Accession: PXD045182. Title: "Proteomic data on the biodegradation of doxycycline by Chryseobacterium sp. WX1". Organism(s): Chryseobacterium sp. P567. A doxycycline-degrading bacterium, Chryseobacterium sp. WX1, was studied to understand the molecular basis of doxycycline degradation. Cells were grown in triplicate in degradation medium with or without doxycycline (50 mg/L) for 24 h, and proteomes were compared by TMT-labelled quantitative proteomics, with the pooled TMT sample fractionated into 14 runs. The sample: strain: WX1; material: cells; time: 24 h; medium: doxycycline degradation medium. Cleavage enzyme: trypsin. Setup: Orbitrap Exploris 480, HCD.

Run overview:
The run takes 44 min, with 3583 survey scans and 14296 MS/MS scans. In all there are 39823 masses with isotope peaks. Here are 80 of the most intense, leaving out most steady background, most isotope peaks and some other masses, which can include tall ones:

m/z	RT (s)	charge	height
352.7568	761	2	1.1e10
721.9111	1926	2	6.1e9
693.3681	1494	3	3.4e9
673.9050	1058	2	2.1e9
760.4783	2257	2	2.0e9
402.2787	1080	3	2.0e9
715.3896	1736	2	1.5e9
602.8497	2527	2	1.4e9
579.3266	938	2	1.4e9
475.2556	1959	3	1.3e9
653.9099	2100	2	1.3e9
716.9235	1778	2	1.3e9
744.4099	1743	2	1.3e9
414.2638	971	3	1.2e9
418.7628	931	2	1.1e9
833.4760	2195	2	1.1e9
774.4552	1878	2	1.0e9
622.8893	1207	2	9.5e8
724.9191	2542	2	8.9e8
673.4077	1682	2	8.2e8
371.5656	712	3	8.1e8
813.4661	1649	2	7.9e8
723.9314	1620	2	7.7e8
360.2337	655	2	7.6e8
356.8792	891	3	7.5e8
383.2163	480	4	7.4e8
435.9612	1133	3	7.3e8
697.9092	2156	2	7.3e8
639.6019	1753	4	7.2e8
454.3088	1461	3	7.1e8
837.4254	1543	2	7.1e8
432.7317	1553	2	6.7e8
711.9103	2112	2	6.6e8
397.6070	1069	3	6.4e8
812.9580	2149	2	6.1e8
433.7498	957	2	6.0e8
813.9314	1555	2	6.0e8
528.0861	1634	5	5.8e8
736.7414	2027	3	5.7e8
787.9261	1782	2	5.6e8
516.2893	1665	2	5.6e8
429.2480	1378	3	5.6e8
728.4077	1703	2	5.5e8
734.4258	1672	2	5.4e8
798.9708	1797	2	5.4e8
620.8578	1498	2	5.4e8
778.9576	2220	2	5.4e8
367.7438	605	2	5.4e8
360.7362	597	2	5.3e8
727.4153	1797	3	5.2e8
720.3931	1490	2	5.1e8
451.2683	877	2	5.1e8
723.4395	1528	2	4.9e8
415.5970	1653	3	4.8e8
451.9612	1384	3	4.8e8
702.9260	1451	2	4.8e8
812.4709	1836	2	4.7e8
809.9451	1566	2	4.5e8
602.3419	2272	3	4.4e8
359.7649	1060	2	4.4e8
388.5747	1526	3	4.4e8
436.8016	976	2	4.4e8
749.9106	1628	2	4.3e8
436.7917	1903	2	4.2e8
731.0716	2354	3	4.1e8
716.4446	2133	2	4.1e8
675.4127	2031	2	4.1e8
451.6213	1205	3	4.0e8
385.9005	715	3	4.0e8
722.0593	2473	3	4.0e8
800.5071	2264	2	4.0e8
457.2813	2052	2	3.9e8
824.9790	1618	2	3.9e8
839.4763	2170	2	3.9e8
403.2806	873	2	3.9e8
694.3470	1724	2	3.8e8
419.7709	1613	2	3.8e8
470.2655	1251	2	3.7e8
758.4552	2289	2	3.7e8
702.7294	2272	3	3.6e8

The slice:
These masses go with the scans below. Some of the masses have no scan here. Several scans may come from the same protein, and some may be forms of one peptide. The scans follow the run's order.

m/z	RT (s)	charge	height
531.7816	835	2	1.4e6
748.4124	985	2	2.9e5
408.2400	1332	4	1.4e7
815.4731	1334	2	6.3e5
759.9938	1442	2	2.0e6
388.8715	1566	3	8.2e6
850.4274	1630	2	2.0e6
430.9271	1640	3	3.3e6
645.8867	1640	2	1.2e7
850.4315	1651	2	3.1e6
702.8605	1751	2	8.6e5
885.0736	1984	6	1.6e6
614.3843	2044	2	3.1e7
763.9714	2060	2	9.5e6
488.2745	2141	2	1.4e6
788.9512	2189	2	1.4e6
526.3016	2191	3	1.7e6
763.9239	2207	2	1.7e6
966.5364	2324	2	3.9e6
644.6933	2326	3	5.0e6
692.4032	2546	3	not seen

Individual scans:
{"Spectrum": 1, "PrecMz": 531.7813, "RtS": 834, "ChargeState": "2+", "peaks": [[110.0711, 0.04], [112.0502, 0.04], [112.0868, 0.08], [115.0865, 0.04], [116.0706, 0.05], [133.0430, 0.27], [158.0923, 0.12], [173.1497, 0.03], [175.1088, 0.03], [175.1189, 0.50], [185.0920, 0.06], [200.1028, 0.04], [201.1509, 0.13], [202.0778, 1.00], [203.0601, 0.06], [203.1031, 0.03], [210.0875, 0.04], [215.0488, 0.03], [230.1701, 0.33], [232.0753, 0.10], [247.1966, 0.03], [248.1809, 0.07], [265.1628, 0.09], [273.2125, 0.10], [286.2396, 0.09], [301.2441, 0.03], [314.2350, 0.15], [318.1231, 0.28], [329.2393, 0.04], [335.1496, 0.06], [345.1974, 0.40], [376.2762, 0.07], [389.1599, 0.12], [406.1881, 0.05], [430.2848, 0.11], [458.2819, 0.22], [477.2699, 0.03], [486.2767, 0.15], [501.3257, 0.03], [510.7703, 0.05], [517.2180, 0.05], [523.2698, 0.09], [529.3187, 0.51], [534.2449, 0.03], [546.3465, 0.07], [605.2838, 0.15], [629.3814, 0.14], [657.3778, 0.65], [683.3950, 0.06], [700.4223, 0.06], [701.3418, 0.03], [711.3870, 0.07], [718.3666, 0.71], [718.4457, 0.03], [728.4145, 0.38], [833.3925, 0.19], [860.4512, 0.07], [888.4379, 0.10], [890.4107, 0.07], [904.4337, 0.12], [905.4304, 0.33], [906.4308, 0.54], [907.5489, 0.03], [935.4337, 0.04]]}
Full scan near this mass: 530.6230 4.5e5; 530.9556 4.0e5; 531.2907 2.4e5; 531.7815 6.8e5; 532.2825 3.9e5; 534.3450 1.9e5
Putative IDs:
1. [+229.1629]-DLAQAC[+57.0215]R, probability 0.99
Peak identities:
| m/z | ion |
|---|---|
| 718.3666 | y6 |
| 657.3778 | b4 |
| 529.3187 | b3 |
| 175.1189 | y1 |
| 345.1974 | b1 |
| 728.4145 | b5 |
| 230.1701 | intact tag |
| 318.1231 | y2-NH3 |
| 133.0430 | Imm-C(cam) |
| 458.2819 | b2 |
| 605.2838 | y5 |
| 629.3814 | a4 |
| 389.1599 | y3-NH3 |
| 158.0923 | y1-NH3 |
| 430.2848 | a2 |
| 888.4379 | b6 |
| 232.0753 | int. AC[+57.0215] |
| 523.2698 | p-NH3(2+) |
| 112.0868 | Imm-R-NH3 |
| 711.3870 | b5-NH3 |
| 860.4512 | a6 |
| 335.1496 | y2 |
| 700.4223 | a5 |
| 517.2180 | y4-NH3 |
| 406.1881 | y3 |
| 200.1028 | int. AQ |
| 501.3257 | a3 |
| 534.2449 | y4 |
| 701.3418 | y6-NH3 |

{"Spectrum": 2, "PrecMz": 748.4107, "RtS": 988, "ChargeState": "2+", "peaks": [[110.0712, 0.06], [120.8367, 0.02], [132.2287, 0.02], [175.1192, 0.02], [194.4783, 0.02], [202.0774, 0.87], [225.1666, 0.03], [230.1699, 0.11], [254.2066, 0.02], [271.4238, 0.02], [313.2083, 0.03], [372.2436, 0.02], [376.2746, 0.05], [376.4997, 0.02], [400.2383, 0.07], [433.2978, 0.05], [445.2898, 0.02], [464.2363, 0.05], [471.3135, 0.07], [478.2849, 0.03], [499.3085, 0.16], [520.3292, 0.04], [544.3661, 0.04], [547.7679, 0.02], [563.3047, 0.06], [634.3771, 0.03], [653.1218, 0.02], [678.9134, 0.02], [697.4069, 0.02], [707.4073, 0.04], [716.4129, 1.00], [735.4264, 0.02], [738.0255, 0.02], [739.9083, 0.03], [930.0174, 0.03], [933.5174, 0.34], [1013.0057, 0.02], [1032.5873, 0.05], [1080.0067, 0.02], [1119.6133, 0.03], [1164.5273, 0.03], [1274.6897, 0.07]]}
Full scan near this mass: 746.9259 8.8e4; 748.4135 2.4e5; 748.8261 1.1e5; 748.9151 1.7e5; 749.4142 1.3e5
Putative IDs:
1. [+229.1629]-M[+15.9949]SVPTTNSGK[+229.1629], probability 0.99
Peak identities:
| m/z | ion |
|---|---|
| 716.4129 | p-CH4SO(2+) |
| 933.5174 | y7 |
| 499.3085 | b3-CH4SO |
| 230.1699 | intact tag |
| 400.2383 | b2-CH4SO |
| 563.3047 | b3 |
| 376.2746 | y1 |
| 464.2363 | b2 |
| 1032.5873 | y8 |
| 433.2978 | y2 |
| 520.3292 | y3 |
| 1119.6133 | y9 |
| 634.3771 | y4 |
| 735.4264 | y5 |
| 697.4069 | b5-CH4SO |

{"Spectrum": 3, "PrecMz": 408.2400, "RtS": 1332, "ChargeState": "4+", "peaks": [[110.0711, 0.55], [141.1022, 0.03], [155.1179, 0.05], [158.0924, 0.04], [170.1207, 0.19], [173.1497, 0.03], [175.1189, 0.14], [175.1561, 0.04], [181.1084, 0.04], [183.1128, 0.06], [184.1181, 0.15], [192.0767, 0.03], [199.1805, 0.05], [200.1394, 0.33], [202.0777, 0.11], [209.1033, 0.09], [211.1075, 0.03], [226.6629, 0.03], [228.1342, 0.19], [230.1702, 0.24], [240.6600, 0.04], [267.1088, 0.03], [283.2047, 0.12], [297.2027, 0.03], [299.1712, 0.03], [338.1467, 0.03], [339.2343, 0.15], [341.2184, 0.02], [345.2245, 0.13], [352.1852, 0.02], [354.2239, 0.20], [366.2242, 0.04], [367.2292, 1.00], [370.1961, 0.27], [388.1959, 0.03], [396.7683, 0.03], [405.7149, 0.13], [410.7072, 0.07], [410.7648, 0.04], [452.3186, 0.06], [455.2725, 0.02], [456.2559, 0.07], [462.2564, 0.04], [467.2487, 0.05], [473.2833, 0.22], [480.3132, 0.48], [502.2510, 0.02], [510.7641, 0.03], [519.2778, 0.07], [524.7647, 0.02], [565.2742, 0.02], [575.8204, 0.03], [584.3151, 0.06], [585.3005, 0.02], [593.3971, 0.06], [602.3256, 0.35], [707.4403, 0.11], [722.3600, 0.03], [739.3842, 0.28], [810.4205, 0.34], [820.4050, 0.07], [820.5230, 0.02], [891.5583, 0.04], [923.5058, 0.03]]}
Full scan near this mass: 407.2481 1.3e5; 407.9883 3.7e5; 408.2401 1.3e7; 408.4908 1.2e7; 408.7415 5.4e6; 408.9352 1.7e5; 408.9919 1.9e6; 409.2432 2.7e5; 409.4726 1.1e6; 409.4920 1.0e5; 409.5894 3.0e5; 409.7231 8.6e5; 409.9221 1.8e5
Putative IDs:
1. [+229.1629]-HLINIAHEQGLR, probability 0.99
Peak identities:
| m/z | ion |
|---|---|
| 367.2292 | b1 |
| 110.0711 | Imm-H |
| 480.3132 | b2 |
| 602.3256 | y5 |
| 810.4205 | y7 |
| 200.1394 | int. IN-CO |
| 739.3842 | y6 |
| 370.1961 | y6(2+) |
| 230.1702 | intact tag |
| 473.2833 | y4 |
| 354.2239 | b4(2+) |
| 228.1342 | int. IN |
| 339.2343 | a1 |
| 184.1181 | b1(2+) |
| 175.1189 | y1 |
| 345.2245 | y3 |
| 405.7149 | y7(2+) |
| 707.4403 | b4 |
| 209.1033 | int. AH |
| 456.2559 | y4-NH3 |
| 519.2778 | y9(2+) |
| 593.3971 | b3 |
| 584.3151 | y5-H2O |
| 452.3186 | a2 |
| 158.0924 | y1-NH3 |
| 462.2564 | y8(2+) |
| 240.6600 | b2(2+) |
| 410.7648 | b5(2+) |
| 181.1084 | int. AH-CO |
| 891.5583 | b6 |
| 923.5058 | y8 |
| 299.1712 | int. NIA |
| 510.7641 | y9-NH3(2+) |
| 267.1088 | int. HE |
| 338.1467 | int. AHE |
| 297.2027 | b3(2+) |
| 575.8204 | y10(2+) |
| 722.3600 | y6-NH3 |
| 585.3005 | y5-NH3 |
| 820.5230 | b5 |
| 341.2184 | int. LIN |
| 455.2725 | y4-H2O |

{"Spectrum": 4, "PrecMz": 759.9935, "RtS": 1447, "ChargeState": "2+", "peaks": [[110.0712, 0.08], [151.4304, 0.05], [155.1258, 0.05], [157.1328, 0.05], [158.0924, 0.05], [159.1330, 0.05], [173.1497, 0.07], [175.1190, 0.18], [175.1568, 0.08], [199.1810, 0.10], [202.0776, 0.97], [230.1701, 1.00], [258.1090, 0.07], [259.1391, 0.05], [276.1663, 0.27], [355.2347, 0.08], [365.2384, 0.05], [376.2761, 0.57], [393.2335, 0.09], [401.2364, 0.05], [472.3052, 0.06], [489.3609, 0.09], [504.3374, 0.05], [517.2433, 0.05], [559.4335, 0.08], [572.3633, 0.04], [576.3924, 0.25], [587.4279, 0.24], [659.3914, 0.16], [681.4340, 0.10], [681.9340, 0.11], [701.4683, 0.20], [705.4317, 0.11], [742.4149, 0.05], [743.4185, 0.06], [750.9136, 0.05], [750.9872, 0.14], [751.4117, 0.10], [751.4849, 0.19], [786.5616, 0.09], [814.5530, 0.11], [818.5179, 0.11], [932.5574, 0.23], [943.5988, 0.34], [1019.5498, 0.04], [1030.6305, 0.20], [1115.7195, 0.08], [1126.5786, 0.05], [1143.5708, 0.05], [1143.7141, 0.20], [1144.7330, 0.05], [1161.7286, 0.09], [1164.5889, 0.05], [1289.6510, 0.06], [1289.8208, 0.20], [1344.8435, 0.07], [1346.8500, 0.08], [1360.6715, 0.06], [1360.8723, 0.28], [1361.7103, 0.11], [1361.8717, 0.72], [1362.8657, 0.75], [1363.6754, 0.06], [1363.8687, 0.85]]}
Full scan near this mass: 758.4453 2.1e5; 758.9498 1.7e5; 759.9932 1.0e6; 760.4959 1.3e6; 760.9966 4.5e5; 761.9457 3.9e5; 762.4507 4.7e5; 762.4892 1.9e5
Putative IDs:
1. [+229.1629]-K[+229.1629]NIESIK[+229.1629], probability 0.45
2. [+229.1629]-K[+229.1629]NLESIK[+229.1629], probability 0.45
These differ only by I and L, which have the same mass.
Peak identities (best match):
| m/z | ion |
|---|---|
| 230.1701 | intact tag |
| 376.2761 | y1 |
| 943.5988 | b4 |
| 576.3924 | y3 |
| 587.4279 | b1 |
| 932.5574 | y6 |
| 1030.6305 | b5 |
| 701.4683 | b2 |
| 1143.7141 | b6 |
| 751.4849 | p-NH3(2+) |
| 750.9872 | p-H2O(2+) |
| 814.5530 | b3 |
| 705.4317 | y4 |
| 818.5179 | y5 |
| 489.3609 | y2 |
| 786.5616 | a3 |
| 1115.7195 | a6 |
| 559.4335 | a1 |
| 472.3052 | b4(2+) |
| 572.3633 | b6(2+) |

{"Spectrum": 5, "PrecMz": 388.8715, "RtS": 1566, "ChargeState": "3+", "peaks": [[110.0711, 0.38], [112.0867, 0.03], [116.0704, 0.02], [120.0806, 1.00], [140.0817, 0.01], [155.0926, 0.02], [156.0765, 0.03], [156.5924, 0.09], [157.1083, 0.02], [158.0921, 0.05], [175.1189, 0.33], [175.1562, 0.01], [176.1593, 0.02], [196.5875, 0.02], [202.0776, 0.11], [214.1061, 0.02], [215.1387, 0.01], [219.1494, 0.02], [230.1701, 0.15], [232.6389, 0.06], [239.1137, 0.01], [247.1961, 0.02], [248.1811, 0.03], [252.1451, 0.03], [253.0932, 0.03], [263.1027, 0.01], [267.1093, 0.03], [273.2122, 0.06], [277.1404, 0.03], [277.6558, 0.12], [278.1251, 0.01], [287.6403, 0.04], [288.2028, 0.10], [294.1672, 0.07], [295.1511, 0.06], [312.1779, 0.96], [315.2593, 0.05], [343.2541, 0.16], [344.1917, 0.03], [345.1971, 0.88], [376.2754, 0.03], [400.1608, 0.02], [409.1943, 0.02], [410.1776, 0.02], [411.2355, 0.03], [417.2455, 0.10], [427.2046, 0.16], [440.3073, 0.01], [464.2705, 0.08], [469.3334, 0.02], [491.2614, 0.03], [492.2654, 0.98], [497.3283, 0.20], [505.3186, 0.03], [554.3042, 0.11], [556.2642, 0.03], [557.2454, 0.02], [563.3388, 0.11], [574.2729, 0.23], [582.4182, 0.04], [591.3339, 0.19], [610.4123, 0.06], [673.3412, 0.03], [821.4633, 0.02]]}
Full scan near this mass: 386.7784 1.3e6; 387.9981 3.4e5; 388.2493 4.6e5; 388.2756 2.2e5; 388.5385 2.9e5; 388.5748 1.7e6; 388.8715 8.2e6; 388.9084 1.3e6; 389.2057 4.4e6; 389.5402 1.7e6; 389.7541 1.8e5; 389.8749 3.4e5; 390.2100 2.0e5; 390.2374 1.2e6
Putative IDs:
1. [+229.1629]-N[+0.9840]FVFDHR, probability 0.99
Peak identities:
| m/z | ion |
|---|---|
| 120.0806 | Imm-F |
| 492.2654 | b2 |
| 312.1779 | y2 |
| 345.1971 | b1 |
| 110.0711 | Imm-H |
| 175.1189 | y1 |
| 574.2729 | y4 |
| 591.3339 | b3 |
| 427.2046 | y3 |
| 230.1701 | intact tag |
| 563.3388 | a3 |
| 156.5924 | y2(2+) |
| 464.2705 | a2 |
| 294.1672 | y2-H2O |
| 295.1511 | y2-NH3 |
| 158.0921 | y1-NH3 |
| 287.6403 | y4(2+) |
| 253.0932 | int. DH |
| 556.2642 | y4-H2O |
| 673.3412 | y5 |
| 112.0867 | Imm-R-NH3 |
| 214.1061 | y3(2+) |
| 400.1608 | int. FDH |
| 157.1083 | y1-H2O |
| 410.1776 | y3-NH3 |
| 557.2454 | y4-NH3 |
| 409.1943 | y3-H2O |
| 263.1027 | int. FD |

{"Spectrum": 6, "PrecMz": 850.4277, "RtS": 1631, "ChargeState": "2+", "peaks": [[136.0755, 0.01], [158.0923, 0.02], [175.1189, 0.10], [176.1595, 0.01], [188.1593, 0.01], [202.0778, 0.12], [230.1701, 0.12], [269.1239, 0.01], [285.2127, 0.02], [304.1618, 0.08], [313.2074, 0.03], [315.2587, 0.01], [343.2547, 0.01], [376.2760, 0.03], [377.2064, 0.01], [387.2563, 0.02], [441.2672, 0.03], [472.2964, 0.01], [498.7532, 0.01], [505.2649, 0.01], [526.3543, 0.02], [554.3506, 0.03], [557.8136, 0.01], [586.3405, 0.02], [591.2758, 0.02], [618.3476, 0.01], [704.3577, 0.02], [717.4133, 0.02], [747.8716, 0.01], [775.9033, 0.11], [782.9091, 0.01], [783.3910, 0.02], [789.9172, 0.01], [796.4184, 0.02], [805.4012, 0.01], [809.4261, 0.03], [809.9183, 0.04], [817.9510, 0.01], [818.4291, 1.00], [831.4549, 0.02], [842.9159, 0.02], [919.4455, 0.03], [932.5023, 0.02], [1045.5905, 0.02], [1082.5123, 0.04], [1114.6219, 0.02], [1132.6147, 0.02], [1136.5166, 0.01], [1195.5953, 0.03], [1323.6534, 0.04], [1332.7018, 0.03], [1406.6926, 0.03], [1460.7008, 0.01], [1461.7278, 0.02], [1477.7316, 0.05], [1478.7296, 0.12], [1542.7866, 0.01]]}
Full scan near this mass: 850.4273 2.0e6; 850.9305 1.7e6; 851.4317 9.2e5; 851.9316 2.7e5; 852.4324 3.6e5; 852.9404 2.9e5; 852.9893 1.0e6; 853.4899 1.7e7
Putative IDs:
1. [+229.1629]-M[+15.9949]QLYNTLSAEER, probability 0.99
Peak identities:
| m/z | ion |
|---|---|
| 818.4291 | p-CH4SO(2+) |
| 230.1701 | intact tag |
| 175.1189 | y1 |
| 304.1618 | y2 |
| 1323.6534 | y11 |
| 1082.5123 | y9 |
| 441.2672 | b2-CH4SO |
| 554.3506 | b3-CH4SO |
| 1195.5953 | y10 |
| 1332.7018 | b10-CH4SO |
| 919.4455 | y8 |
| 932.5023 | b6-CH4SO |
| 717.4133 | b4-CH4SO |
| 1132.6147 | b8-CH4SO |
| 704.3577 | y6 |
| 1045.5905 | b7-CH4SO |
| 831.4549 | b5-CH4SO |
| 591.2758 | y5 |
| 158.0923 | y1-NH3 |
| 377.2064 | b1 |
| 805.4012 | y7 |
| 505.2649 | b2 |
| 618.3476 | b3 |
| 136.0755 | Imm-Y |

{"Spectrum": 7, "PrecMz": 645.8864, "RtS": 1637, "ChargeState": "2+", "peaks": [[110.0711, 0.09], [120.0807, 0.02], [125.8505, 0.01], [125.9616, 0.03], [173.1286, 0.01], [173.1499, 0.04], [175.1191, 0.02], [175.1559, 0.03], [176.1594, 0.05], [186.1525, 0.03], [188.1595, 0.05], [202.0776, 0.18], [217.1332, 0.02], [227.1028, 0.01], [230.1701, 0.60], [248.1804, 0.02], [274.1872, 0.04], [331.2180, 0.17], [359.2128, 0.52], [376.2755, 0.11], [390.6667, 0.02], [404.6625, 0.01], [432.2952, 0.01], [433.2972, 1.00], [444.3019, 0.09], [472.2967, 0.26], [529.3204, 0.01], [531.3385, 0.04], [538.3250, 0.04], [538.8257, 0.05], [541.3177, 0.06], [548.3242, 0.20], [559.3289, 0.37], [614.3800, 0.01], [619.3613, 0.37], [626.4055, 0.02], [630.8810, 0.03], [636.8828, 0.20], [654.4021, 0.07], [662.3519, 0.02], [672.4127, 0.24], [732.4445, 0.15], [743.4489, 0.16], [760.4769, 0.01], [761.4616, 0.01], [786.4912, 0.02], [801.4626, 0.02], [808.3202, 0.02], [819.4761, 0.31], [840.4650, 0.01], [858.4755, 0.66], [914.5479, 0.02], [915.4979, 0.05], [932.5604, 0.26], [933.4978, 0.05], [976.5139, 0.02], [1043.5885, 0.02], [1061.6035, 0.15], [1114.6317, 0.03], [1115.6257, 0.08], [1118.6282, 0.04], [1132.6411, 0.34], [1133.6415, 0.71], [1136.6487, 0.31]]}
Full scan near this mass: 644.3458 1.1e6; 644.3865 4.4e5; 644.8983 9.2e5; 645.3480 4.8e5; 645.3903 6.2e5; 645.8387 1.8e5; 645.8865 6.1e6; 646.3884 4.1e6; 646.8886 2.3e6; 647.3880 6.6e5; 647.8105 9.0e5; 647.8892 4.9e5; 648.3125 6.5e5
Putative IDs:
1. [+229.1629]-ELSIADGK[+229.1629], probability 0.99
Peak identities:
| m/z | ion |
|---|---|
| 433.2972 | y2 |
| 858.4755 | b6 |
| 230.1701 | intact tag |
| 359.2128 | b1 |
| 619.3613 | y4 |
| 559.3289 | b3 |
| 819.4761 | y6 |
| 472.2967 | b2 |
| 932.5604 | y7 |
| 672.4127 | b4 |
| 548.3242 | y3 |
| 636.8828 | p-H2O(2+) |
| 331.2180 | a1 |
| 743.4489 | b5 |
| 732.4445 | y5 |
| 376.2755 | y1 |
| 444.3019 | a2 |
| 654.4021 | b4-H2O |
| 541.3177 | b3-H2O |
| 915.4979 | b7 |
| 531.3385 | a3 |
| 914.5479 | y7-H2O |
| 801.4626 | y6-H2O |
| 840.4650 | b6-H2O |

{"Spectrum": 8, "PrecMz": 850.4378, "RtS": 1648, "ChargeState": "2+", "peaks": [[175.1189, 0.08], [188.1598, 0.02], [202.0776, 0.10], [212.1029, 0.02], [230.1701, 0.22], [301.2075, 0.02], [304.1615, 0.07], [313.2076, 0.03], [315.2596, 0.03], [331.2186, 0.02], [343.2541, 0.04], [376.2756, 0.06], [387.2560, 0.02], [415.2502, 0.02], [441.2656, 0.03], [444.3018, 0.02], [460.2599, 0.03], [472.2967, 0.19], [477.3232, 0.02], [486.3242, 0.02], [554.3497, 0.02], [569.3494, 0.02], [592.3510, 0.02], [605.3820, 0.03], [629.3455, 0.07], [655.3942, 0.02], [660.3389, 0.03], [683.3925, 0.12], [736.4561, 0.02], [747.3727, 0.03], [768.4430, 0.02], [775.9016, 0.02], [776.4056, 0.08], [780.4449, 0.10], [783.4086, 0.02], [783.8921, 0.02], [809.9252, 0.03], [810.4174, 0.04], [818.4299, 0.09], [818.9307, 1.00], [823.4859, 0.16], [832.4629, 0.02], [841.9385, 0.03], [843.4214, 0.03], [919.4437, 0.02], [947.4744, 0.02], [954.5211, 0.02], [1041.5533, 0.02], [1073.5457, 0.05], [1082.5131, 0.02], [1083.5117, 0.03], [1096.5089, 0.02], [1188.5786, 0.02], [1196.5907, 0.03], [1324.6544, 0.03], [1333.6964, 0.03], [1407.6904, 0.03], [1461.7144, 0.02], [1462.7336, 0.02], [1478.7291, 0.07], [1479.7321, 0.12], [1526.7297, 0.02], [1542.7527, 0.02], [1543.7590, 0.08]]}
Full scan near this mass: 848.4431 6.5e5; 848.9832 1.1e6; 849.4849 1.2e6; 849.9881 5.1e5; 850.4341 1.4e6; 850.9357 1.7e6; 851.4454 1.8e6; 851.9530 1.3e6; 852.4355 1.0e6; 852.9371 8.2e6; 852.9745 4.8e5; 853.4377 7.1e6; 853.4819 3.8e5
Putative IDs:
1. [+229.1629]-M[+15.9949]QLYNTLSAEER, probability 0.35
Peak identities:
| m/z | ion |
|---|---|
| 230.1701 | intact tag |
| 818.4299 | p-CH4SO(2+) |
| 175.1189 | y1 |
| 304.1615 | y2 |
| 441.2656 | b2-CH4SO |
| 1083.5117 | y9+i |
| 554.3497 | b3-CH4SO |
| 1082.5131 | y9 |
| 919.4437 | y8 |

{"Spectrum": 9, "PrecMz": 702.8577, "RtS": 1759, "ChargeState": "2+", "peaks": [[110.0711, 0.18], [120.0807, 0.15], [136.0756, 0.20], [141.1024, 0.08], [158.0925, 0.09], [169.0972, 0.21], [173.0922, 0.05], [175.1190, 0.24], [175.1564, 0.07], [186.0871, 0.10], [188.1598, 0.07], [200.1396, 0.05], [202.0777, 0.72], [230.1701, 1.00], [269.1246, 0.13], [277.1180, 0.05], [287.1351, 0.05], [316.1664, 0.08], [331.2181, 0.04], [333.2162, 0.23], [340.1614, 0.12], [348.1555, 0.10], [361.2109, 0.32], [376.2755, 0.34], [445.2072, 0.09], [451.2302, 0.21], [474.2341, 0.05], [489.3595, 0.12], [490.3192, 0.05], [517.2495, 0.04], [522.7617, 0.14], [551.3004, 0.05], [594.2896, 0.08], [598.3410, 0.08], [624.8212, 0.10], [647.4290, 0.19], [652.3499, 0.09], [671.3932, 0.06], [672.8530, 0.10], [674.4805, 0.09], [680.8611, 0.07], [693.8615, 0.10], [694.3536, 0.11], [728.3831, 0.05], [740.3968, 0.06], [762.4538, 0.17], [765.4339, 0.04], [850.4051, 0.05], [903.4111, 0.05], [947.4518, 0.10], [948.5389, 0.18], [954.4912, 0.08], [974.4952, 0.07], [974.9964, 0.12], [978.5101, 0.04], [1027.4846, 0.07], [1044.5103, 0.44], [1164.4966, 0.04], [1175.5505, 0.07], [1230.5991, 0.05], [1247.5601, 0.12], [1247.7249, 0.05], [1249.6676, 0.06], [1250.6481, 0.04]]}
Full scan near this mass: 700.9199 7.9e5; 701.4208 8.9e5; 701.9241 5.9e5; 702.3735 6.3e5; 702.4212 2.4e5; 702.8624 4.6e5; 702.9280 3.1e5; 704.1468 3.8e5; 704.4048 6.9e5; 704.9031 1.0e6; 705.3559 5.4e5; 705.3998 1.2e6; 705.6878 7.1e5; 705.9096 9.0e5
Putative IDs:
1. [+229.1629]-MPPNAVDFER, probability 0.65
Peak identities:
| m/z | ion |
|---|---|
| 230.1701 | intact tag |
| 1044.5103 | y9 |
| 361.2109 | b1 |
| 175.1190 | y1 |
| 333.2162 | a1 |
| 451.2302 | y3 |
| 120.0807 | Imm-F |
| 522.7617 | y9(2+) |
| 694.3536 | p-NH3(2+) |
| 947.4518 | y8 |
| 693.8615 | p-H2O(2+) |
| 158.0925 | y1-NH3 |
| 594.2896 | int. PPNAVD |
| 954.4912 | b7 |
| 1027.4846 | y9-NH3 |
| 740.3968 | b5 |
| 850.4051 | y7 |
| 287.1351 | y2-NH3 |
| 1230.5991 | b9 |
| 474.2341 | y8(2+) |

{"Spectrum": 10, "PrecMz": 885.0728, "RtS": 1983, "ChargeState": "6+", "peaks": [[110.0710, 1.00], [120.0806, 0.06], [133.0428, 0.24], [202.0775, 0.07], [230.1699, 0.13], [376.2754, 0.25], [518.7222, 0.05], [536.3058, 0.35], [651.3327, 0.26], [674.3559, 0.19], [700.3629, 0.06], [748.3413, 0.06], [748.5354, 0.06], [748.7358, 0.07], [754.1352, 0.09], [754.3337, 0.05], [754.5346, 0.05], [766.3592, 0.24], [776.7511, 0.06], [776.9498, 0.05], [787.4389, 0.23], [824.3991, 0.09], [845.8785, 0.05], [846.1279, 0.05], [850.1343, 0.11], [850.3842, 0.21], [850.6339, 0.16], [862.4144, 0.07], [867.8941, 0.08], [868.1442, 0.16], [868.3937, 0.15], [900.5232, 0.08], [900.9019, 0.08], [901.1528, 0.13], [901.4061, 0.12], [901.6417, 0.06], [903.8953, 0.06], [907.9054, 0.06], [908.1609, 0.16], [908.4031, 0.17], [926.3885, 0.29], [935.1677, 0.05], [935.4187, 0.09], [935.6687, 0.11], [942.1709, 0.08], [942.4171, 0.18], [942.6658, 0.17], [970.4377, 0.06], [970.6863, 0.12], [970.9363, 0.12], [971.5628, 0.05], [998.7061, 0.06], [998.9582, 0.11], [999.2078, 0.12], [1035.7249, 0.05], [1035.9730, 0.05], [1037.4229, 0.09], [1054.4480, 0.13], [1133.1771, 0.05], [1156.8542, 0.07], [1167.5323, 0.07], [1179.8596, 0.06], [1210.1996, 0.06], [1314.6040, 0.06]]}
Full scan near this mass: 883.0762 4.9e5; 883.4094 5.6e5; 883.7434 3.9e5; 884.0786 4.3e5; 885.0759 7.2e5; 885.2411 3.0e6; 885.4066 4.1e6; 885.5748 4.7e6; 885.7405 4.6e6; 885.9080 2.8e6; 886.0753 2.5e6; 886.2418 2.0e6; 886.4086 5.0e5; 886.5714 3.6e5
Putative IDs:
1. [+229.1629]-ITDDIIAQC[+57.0215]HQC[+57.0215]GK[+229.1629]PC[+57.0215]DNHTNC[+57.0215]ANDAC[+57.0215]HLLFIQC[+57.0215]DDC[+57.0215]K[+229.1629], probability 0.99
Peak identities:
| m/z | ion |
|---|---|
| 110.0710 | Imm-H |
| 536.3058 | y2 |
| 926.3885 | y5 |
| 651.3327 | y3 |
| 376.2754 | y1 |
| 766.3592 | y4 |
| 133.0428 | Imm-C(cam) |
| 787.4389 | b5 |
| 674.3559 | b4 |
| 1054.4480 | y6 |
| 230.1699 | intact tag |
| 824.3991 | b17(3+) |
| 1037.4229 | y23(3+) |
| 900.5232 | b6 |
| 1167.5323 | y7 |
| 862.4144 | b18(3+) |
| 1156.8542 | b26(3+) |
| 120.0806 | Imm-F |
| 1210.1996 | b27(3+) |
| 1314.6040 | y8 |
| 700.3629 | b14(3+) |
| 971.5628 | b7 |
| 1133.1771 | b25(3+) |
| 518.7222 | y6-H2O(2+) |

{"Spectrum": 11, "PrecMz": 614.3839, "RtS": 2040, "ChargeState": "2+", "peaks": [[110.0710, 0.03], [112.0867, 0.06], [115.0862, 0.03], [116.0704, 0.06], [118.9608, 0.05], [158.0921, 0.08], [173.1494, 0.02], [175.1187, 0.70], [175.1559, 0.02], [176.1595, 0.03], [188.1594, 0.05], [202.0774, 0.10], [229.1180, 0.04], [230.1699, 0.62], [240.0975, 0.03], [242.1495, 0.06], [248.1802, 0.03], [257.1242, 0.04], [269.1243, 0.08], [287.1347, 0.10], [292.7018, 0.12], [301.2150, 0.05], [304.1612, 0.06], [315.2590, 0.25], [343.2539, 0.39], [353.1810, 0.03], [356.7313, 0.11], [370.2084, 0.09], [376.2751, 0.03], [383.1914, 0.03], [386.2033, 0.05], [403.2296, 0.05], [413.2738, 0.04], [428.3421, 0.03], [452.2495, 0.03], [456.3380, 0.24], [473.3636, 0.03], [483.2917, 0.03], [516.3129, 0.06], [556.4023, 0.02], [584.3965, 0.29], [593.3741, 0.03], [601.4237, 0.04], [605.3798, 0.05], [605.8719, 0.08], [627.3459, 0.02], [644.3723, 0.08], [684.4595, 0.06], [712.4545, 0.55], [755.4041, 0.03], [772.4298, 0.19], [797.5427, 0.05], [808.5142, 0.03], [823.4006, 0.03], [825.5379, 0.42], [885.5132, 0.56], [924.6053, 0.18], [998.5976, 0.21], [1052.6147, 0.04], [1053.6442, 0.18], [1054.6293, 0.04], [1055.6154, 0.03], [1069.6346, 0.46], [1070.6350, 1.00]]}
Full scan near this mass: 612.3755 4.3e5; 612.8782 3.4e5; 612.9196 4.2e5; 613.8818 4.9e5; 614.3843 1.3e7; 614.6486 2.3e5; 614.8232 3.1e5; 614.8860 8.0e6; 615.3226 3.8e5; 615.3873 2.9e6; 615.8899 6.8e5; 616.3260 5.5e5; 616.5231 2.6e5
Putative IDs:
1. [+229.1629]-IIQQLVER, probability 0.99
Peak identities:
| m/z | ion |
|---|---|
| 175.1187 | y1 |
| 230.1699 | intact tag |
| 885.5132 | y7 |
| 712.4545 | b4 |
| 825.5379 | b5 |
| 343.2539 | b1 |
| 584.3965 | b3 |
| 315.2590 | a1 |
| 456.3380 | b2 |
| 772.4298 | y6 |
| 1053.6442 | b7 |
| 924.6053 | b6 |
| 287.1347 | y2-NH3 |
| 370.2084 | int. IQQ |
| 158.0921 | y1-NH3 |
| 644.3723 | y5 |
| 605.8719 | p-NH3(2+) |
| 684.4595 | a4 |
| 516.3129 | y4 |
| 304.1612 | y2 |
| 242.1495 | int. IQ |
| 112.0867 | Imm-R-NH3 |
| 403.2296 | y3 |
| 797.5427 | a5 |
| 386.2033 | y3-NH3 |
| 605.3798 | p-H2O(2+) |
| 257.1242 | int. QQ |
| 229.1180 | int. VE |
| 483.2917 | int. IQQL |
| 755.4041 | y6-NH3 |
| 808.5142 | b5-NH3 |
| 428.3421 | a2 |
| 556.4023 | a3 |
| 627.3459 | y5-NH3 |

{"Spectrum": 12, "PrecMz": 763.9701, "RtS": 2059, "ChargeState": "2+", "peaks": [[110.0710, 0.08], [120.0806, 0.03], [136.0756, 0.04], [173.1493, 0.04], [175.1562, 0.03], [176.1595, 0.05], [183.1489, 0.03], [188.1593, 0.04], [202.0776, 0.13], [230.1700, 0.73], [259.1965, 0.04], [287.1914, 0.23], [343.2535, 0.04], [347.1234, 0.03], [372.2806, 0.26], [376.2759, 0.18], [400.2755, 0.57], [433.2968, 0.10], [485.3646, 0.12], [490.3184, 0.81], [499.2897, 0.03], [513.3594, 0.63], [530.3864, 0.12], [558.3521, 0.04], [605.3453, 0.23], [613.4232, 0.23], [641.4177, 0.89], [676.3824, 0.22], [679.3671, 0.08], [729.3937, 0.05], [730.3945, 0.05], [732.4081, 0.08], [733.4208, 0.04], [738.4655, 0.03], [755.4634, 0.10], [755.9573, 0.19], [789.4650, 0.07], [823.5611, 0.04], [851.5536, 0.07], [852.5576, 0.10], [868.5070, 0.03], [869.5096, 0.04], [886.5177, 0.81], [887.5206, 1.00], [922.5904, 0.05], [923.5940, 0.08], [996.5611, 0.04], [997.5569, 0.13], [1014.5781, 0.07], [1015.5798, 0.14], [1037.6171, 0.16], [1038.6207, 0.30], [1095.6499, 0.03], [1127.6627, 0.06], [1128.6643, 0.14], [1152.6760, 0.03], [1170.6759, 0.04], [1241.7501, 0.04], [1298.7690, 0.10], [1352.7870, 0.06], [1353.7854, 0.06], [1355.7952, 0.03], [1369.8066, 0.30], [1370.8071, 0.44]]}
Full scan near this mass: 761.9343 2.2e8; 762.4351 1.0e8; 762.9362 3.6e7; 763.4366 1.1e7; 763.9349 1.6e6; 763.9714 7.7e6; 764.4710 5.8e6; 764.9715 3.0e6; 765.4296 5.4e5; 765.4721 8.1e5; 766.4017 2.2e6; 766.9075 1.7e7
Putative IDs:
1. [+229.1629]-GLLQPLADGGK[+229.1629], probability 0.99
Peak identities:
| m/z | ion |
|---|---|
| 641.4177 | b4 |
| 886.5177 | y7 |
| 490.3184 | y3 |
| 230.1700 | intact tag |
| 513.3594 | b3 |
| 400.2755 | b2 |
| 372.2806 | a2 |
| 287.1914 | b1 |
| 613.4232 | a4 |
| 605.3453 | y4 |
| 676.3824 | y5 |
| 376.2759 | y1 |
| 1037.6171 | b8 |
| 997.5569 | y8-NH3 |
| 485.3646 | a3 |
| 433.2968 | y2 |
| 851.5536 | b6 |
| 1014.5781 | y8 |
| 789.4650 | y6 |
| 1127.6627 | y9 |
| 922.5904 | b7 |
| 996.5611 | y8-H2O |
| 823.5611 | a6 |
| 259.1965 | a1 |
| 738.4655 | b5 |
| 868.5070 | y7-H2O |

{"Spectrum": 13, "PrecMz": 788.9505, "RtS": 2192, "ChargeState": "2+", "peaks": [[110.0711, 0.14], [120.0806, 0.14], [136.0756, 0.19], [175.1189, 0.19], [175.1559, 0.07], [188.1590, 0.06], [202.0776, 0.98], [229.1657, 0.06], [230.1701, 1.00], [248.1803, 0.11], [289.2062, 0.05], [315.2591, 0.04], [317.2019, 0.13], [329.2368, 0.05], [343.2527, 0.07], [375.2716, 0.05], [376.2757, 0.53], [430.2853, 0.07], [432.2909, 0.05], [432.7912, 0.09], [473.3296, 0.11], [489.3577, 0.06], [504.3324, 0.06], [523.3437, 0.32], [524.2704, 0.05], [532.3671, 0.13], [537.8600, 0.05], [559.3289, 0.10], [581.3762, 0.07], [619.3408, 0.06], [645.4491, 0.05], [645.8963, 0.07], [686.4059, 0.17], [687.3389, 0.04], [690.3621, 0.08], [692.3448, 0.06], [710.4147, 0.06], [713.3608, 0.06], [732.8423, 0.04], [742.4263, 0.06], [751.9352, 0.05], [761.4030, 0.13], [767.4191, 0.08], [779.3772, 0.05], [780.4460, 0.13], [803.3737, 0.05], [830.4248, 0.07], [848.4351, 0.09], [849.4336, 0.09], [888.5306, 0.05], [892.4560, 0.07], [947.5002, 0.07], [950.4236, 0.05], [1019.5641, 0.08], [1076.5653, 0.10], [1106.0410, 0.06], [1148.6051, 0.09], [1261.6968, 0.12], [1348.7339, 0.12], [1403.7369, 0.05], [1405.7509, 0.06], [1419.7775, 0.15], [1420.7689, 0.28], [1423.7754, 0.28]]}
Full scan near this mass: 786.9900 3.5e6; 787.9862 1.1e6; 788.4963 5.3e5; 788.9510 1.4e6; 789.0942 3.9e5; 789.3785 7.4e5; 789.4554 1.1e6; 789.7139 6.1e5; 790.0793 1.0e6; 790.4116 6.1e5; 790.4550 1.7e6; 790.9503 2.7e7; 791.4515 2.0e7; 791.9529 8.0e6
Putative IDs:
1. [+229.1629]-SLEMASVQLITR, probability 0.90
Peak identities:
| m/z | ion |
|---|---|
| 230.1701 | intact tag |
| 175.1189 | y1 |
| 317.2019 | b1 |
| 761.4030 | b5 |
| 780.4460 | p-NH3(2+) |
| 559.3289 | b3 |
| 849.4336 | b6+i |
| 848.4351 | b6 |
| 690.3621 | b4 |
| 947.5002 | b7 |
| 830.4248 | b6-H2O |
| 430.2853 | b2 |
| 289.2062 | a1 |

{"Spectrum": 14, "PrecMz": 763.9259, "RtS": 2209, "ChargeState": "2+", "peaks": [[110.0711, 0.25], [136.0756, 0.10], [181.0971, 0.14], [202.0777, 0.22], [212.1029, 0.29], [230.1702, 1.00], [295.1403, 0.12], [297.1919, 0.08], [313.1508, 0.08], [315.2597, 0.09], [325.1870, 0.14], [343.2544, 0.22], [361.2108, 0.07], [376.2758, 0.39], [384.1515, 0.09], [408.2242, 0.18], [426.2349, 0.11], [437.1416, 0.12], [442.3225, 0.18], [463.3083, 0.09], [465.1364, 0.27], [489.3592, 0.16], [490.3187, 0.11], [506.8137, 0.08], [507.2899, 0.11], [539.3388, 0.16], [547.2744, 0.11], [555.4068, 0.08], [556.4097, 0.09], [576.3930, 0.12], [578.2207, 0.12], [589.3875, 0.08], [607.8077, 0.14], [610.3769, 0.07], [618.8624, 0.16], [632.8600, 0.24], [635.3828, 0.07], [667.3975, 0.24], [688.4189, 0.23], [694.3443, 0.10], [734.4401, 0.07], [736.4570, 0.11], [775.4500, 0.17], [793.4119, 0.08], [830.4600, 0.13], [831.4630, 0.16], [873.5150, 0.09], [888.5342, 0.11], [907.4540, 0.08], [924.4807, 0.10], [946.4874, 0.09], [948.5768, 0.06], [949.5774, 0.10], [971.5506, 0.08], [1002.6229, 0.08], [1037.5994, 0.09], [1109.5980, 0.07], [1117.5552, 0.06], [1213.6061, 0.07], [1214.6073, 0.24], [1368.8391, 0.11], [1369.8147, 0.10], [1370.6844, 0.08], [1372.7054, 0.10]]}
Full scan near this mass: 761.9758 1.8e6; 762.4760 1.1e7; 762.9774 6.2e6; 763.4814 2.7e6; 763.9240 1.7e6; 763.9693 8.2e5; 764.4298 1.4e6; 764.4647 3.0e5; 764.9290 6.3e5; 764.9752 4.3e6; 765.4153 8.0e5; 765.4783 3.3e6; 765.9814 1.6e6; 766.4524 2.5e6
Putative IDs:
1. [+229.1629]-MGEFVNK[+229.1629]PF, probability 0.90
Peak identities:
| m/z | ion |
|---|---|
| 230.1702 | intact tag |
| 632.8600 | b7(2+) |
| 547.2744 | b3 |
| 694.3443 | b4 |
| 907.4540 | b6 |
| 793.4119 | b5 |
| 734.4401 | y4 |
| 361.2108 | b1 |

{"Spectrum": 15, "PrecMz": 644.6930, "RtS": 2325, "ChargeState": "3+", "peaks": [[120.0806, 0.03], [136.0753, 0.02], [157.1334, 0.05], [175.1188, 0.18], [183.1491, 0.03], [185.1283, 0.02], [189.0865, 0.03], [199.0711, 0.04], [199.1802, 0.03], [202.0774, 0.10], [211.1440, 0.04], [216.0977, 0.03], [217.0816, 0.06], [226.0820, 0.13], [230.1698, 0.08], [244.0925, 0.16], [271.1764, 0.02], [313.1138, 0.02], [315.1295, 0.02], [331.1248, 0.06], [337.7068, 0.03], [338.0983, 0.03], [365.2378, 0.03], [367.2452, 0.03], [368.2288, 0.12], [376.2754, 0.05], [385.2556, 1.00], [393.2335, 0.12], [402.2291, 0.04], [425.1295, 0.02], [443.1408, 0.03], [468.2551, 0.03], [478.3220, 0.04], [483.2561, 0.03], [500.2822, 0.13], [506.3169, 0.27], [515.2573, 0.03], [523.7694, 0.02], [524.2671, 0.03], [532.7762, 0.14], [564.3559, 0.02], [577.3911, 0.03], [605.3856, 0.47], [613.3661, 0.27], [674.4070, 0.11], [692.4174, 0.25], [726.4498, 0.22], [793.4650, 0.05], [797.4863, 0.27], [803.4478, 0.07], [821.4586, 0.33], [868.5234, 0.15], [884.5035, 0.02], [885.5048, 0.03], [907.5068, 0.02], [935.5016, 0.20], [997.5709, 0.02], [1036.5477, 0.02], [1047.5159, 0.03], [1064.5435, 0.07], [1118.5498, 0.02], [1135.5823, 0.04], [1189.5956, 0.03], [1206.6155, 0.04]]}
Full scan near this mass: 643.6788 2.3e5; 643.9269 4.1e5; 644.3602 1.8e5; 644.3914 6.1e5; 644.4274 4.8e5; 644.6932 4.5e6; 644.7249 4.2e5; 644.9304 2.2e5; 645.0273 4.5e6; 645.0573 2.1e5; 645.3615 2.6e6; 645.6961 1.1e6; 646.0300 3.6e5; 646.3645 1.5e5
Putative IDs:
1. [+229.1629]-YIVSENEAAIIDPLR, probability 0.99
Peak identities:
| m/z | ion |
|---|---|
| 385.2556 | y3 |
| 605.3856 | b3 |
| 821.4586 | b5 |
| 797.4863 | y7 |
| 506.3169 | b2 |
| 613.3661 | y5 |
| 692.4174 | b4 |
| 726.4498 | y6 |
| 935.5016 | b6 |
| 175.1188 | y1 |
| 244.0925 | int. EN |
| 868.5234 | y8 |
| 500.2822 | y4 |
| 226.0820 | int. EN-H2O |
| 368.2288 | y3-NH3 |
| 393.2335 | b1 |
| 674.4070 | b4-H2O |
| 230.1698 | intact tag |
| 1064.5435 | b7 |
| 803.4478 | b5-H2O |
| 331.1248 | int. SEN |
| 217.0816 | int. SE |
| 157.1334 | int. AI-CO |
| 793.4650 | a5 |
| 1135.5823 | b8 |
| 1206.6155 | b9 |
| 199.0711 | int. SE-H2O |
| 211.1440 | int. PL |
| 478.3220 | a2 |
| 183.1491 | int. PL-CO |
| 1047.5159 | b7-NH3 |
| 216.0977 | int. EN-CO |
| 577.3911 | a3 |
| 483.2561 | y4-NH3 |
| 1189.5956 | b9-NH3 |
| 367.2452 | y3-H2O |
| 189.0865 | int. SE-CO |
| 365.2378 | a1 |
| 271.1764 | y2-NH3 |
| 313.1138 | int. SEN-H2O |
| 907.5068 | a6 |
| 315.1295 | int. NEA |
| 185.1283 | int. AI |
| 1118.5498 | b8-NH3 |
| 136.0753 | Imm-Y |
| 1036.5477 | a7 |
| 997.5709 | y9 |

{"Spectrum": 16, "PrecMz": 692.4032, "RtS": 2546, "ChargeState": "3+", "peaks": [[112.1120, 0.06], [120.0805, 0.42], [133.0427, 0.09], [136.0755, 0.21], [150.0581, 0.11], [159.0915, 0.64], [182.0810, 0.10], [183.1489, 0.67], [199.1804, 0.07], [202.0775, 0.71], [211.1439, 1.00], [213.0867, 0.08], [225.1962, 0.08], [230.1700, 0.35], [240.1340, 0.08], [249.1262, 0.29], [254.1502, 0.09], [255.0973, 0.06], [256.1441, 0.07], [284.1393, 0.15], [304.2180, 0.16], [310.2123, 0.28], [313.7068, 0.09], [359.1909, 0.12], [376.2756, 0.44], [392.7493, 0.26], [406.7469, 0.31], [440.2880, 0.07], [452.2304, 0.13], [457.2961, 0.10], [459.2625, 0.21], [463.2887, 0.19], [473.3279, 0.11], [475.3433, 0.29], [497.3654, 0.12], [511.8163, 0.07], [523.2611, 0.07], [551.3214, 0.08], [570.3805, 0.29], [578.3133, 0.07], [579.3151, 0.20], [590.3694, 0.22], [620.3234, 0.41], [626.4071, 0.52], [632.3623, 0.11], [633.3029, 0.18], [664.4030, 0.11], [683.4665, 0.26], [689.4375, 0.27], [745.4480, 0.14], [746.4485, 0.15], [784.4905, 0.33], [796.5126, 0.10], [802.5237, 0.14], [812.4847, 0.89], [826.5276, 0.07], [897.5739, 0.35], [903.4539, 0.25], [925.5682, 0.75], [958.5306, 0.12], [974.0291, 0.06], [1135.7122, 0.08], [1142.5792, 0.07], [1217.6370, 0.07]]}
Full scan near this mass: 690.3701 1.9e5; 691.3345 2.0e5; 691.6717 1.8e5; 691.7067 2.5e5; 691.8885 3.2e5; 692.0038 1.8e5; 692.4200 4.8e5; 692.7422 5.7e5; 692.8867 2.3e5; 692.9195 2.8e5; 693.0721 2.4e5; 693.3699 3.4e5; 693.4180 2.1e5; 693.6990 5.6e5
Putative IDs:
1. [+229.1629]-GDFAPWVGTLIVDVK[+229.1629], probability 0.99
Peak identities:
| m/z | ion |
|---|---|
| 159.0915 | Imm-W |
| 376.2756 | y1 |
| 120.0805 | Imm-F |
| 620.3234 | b4 |
| 230.1700 | intact tag |
| 475.3433 | y2 |
| 689.4375 | y4 |
| 903.4539 | b6 |
| 590.3694 | y3 |
| 802.5237 | y5 |
| 1142.5792 | b9-H2O |

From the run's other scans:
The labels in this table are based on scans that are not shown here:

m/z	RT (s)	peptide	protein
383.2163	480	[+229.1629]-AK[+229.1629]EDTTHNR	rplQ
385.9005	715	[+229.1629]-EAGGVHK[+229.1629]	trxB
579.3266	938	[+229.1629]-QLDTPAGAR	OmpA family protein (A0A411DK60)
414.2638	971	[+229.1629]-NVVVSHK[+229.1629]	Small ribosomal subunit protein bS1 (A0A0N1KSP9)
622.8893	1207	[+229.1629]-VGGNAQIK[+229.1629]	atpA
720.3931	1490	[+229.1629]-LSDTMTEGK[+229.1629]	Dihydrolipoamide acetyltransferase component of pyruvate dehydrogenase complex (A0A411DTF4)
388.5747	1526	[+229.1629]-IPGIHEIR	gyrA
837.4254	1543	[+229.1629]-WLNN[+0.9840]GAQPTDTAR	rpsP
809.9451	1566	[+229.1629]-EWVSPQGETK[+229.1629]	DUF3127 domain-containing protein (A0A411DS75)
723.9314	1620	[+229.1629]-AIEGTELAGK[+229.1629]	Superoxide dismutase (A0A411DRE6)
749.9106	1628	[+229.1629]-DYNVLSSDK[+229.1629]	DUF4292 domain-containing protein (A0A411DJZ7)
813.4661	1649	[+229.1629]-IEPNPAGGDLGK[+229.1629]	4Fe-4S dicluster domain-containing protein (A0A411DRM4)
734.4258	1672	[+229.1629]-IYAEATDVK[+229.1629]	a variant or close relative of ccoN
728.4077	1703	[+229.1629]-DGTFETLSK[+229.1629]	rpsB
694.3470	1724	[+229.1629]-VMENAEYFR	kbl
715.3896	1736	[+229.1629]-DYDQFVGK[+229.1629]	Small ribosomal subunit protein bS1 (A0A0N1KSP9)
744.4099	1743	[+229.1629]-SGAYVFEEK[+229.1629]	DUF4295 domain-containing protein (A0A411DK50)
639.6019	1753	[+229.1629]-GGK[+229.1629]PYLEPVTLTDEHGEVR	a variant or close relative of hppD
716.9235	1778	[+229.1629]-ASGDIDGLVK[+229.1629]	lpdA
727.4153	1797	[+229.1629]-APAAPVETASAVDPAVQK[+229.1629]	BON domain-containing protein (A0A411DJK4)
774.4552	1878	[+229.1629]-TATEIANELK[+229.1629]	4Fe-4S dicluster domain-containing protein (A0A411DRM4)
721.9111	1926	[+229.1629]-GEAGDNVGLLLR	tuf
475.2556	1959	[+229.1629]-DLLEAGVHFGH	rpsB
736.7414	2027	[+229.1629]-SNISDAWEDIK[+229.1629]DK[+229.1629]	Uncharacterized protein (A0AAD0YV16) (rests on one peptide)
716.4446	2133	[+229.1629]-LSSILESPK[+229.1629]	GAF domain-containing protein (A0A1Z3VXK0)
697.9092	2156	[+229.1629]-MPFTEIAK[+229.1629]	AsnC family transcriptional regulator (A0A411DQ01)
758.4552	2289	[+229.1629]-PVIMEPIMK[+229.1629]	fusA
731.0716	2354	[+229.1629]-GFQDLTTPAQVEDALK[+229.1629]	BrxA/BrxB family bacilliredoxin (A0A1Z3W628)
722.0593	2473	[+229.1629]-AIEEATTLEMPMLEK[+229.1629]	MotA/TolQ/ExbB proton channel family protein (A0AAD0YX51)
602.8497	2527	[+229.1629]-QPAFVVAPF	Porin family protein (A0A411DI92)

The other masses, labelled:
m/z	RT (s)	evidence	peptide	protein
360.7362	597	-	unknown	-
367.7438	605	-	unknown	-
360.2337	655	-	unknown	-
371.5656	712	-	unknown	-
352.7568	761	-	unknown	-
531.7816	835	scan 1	[+229.1629]-DLAQAC[+57.0215]R	mntH
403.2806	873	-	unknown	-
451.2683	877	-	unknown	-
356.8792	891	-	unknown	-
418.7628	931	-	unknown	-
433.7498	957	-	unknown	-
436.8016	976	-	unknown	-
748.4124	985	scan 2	[+229.1629]-M[+15.9949]SVPTTNSGK[+229.1629]	HlyD family efflux transporter periplasmic adaptor subunit (A0A411DSM0)
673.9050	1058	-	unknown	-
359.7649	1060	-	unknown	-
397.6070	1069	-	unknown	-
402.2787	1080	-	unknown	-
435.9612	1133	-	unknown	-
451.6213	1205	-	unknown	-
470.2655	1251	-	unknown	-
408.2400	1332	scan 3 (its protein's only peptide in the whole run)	[+229.1629]-HLINIAHEQGLR	Putative glutamate--cysteine ligase 2 (A0A411DKZ7) (rests on one peptide)
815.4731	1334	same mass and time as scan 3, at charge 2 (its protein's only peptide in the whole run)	[+229.1629]-HLINIAHEQGLR	Putative glutamate--cysteine ligase 2 (A0A411DKZ7) (rests on one peptide)
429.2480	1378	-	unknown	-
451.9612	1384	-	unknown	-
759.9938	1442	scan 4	[+229.1629]-K[+229.1629]NIESIK[+229.1629] (I or L uncertain)	HlyD family efflux transporter periplasmic adaptor subunit (A0A411DSM0)
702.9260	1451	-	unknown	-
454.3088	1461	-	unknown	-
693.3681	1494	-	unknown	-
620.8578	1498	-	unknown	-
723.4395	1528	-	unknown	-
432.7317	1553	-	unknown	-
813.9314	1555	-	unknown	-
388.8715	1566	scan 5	[+229.1629]-N[+0.9840]FVFDHR	trhO
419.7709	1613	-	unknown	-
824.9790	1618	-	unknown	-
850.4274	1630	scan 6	[+229.1629]-M[+15.9949]QLYNTLSAEER	trhO
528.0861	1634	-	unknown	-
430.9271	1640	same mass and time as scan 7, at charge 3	[+229.1629]-ELSIADGK[+229.1629]	Replicative DNA helicase (A0A0N1KU33)
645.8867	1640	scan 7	[+229.1629]-ELSIADGK[+229.1629]	Replicative DNA helicase (A0A0N1KU33)
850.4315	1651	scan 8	[+229.1629]-M[+15.9949]QLYNTLSAEER (only a guess)	trhO, if the peptide is right
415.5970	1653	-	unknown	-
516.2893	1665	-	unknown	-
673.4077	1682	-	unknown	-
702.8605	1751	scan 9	[+229.1629]-MPPNAVDFER (uncertain)	Replicative DNA helicase (A0A0N1KU33), if the peptide is right
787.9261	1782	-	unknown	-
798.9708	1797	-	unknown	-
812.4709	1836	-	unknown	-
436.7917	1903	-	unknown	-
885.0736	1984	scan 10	[+229.1629]-ITDDIIAQC[+57.0215]HQC[+57.0215]GK[+229.1629]PC[+57.0215]DNHTNC[+57.0215]ANDAC[+57.0215]HLLFIQC[+57.0215]DDC[+57.0215]K[+229.1629]	trhO
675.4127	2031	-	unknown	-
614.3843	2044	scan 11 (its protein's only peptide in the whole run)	[+229.1629]-IIQQLVER	DUF4290 domain-containing protein (A0A411DK45) (rests on one peptide)
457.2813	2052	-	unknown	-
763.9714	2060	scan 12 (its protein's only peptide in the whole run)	[+229.1629]-GLLQPLADGGK[+229.1629]	nuoH (rests on one peptide)
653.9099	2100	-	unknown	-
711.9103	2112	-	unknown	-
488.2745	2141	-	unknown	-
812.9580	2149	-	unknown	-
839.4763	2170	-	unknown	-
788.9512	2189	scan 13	[+229.1629]-SLEMASVQLITR	Replicative DNA helicase (A0A0N1KU33)
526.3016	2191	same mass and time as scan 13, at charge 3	[+229.1629]-SLEMASVQLITR	Replicative DNA helicase (A0A0N1KU33)
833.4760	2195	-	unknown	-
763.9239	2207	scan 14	[+229.1629]-MGEFVNK[+229.1629]PF	mntH
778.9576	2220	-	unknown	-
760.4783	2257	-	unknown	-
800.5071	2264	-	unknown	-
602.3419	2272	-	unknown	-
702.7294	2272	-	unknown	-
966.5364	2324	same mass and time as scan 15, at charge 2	[+229.1629]-YIVSENEAAIIDPLR	a variant or close relative of MBL fold metallo-hydrolase (A0A411DP71)
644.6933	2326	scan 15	[+229.1629]-YIVSENEAAIIDPLR	a variant or close relative of MBL fold metallo-hydrolase (A0A411DP71)
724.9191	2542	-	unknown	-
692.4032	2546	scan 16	[+229.1629]-GDFAPWVGTLIVDVK[+229.1629]	MBL fold metallo-hydrolase (A0A411DP71)

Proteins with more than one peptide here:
- Scans 1 and 14: 2 peptides of Divalent metal cation transporter MntH (mntH, A0AAD0Z393, Chryseobacterium indologenes). These scans cover residues 99-105 and 409-417 of its 445 residues.
- Scans 2 and 4: 2 peptides of HlyD family efflux transporter periplasmic adaptor subunit (EU348_20230, A0A411DSM0, Chryseobacterium indologenes). These scans cover residues 188-194 and 333-342 of its 434 residues.
- Scans 5, 6 and 10: 3 peptides of tRNA uridine(34) hydroxylase (trhO, A0A411DNT2, Chryseobacterium indologenes). These scans cover residues 1-12, 247-253 and 258-295 of its 453 residues. Scan 8 may belong here too.
- Scans 7 and 13: 2 peptides of Replicative DNA helicase (AOB46_07955, A0A0N1KU33, Chryseobacterium indologenes). These scans cover residues 18-25 and 255-266 of its 529 residues. Scan 9 may belong here too.
- Scans 15 and 16: 2 peptides of MBL fold metallo-hydrolase (EU348_13680, A0A411DP71, Chryseobacterium indologenes) or of its close relatives.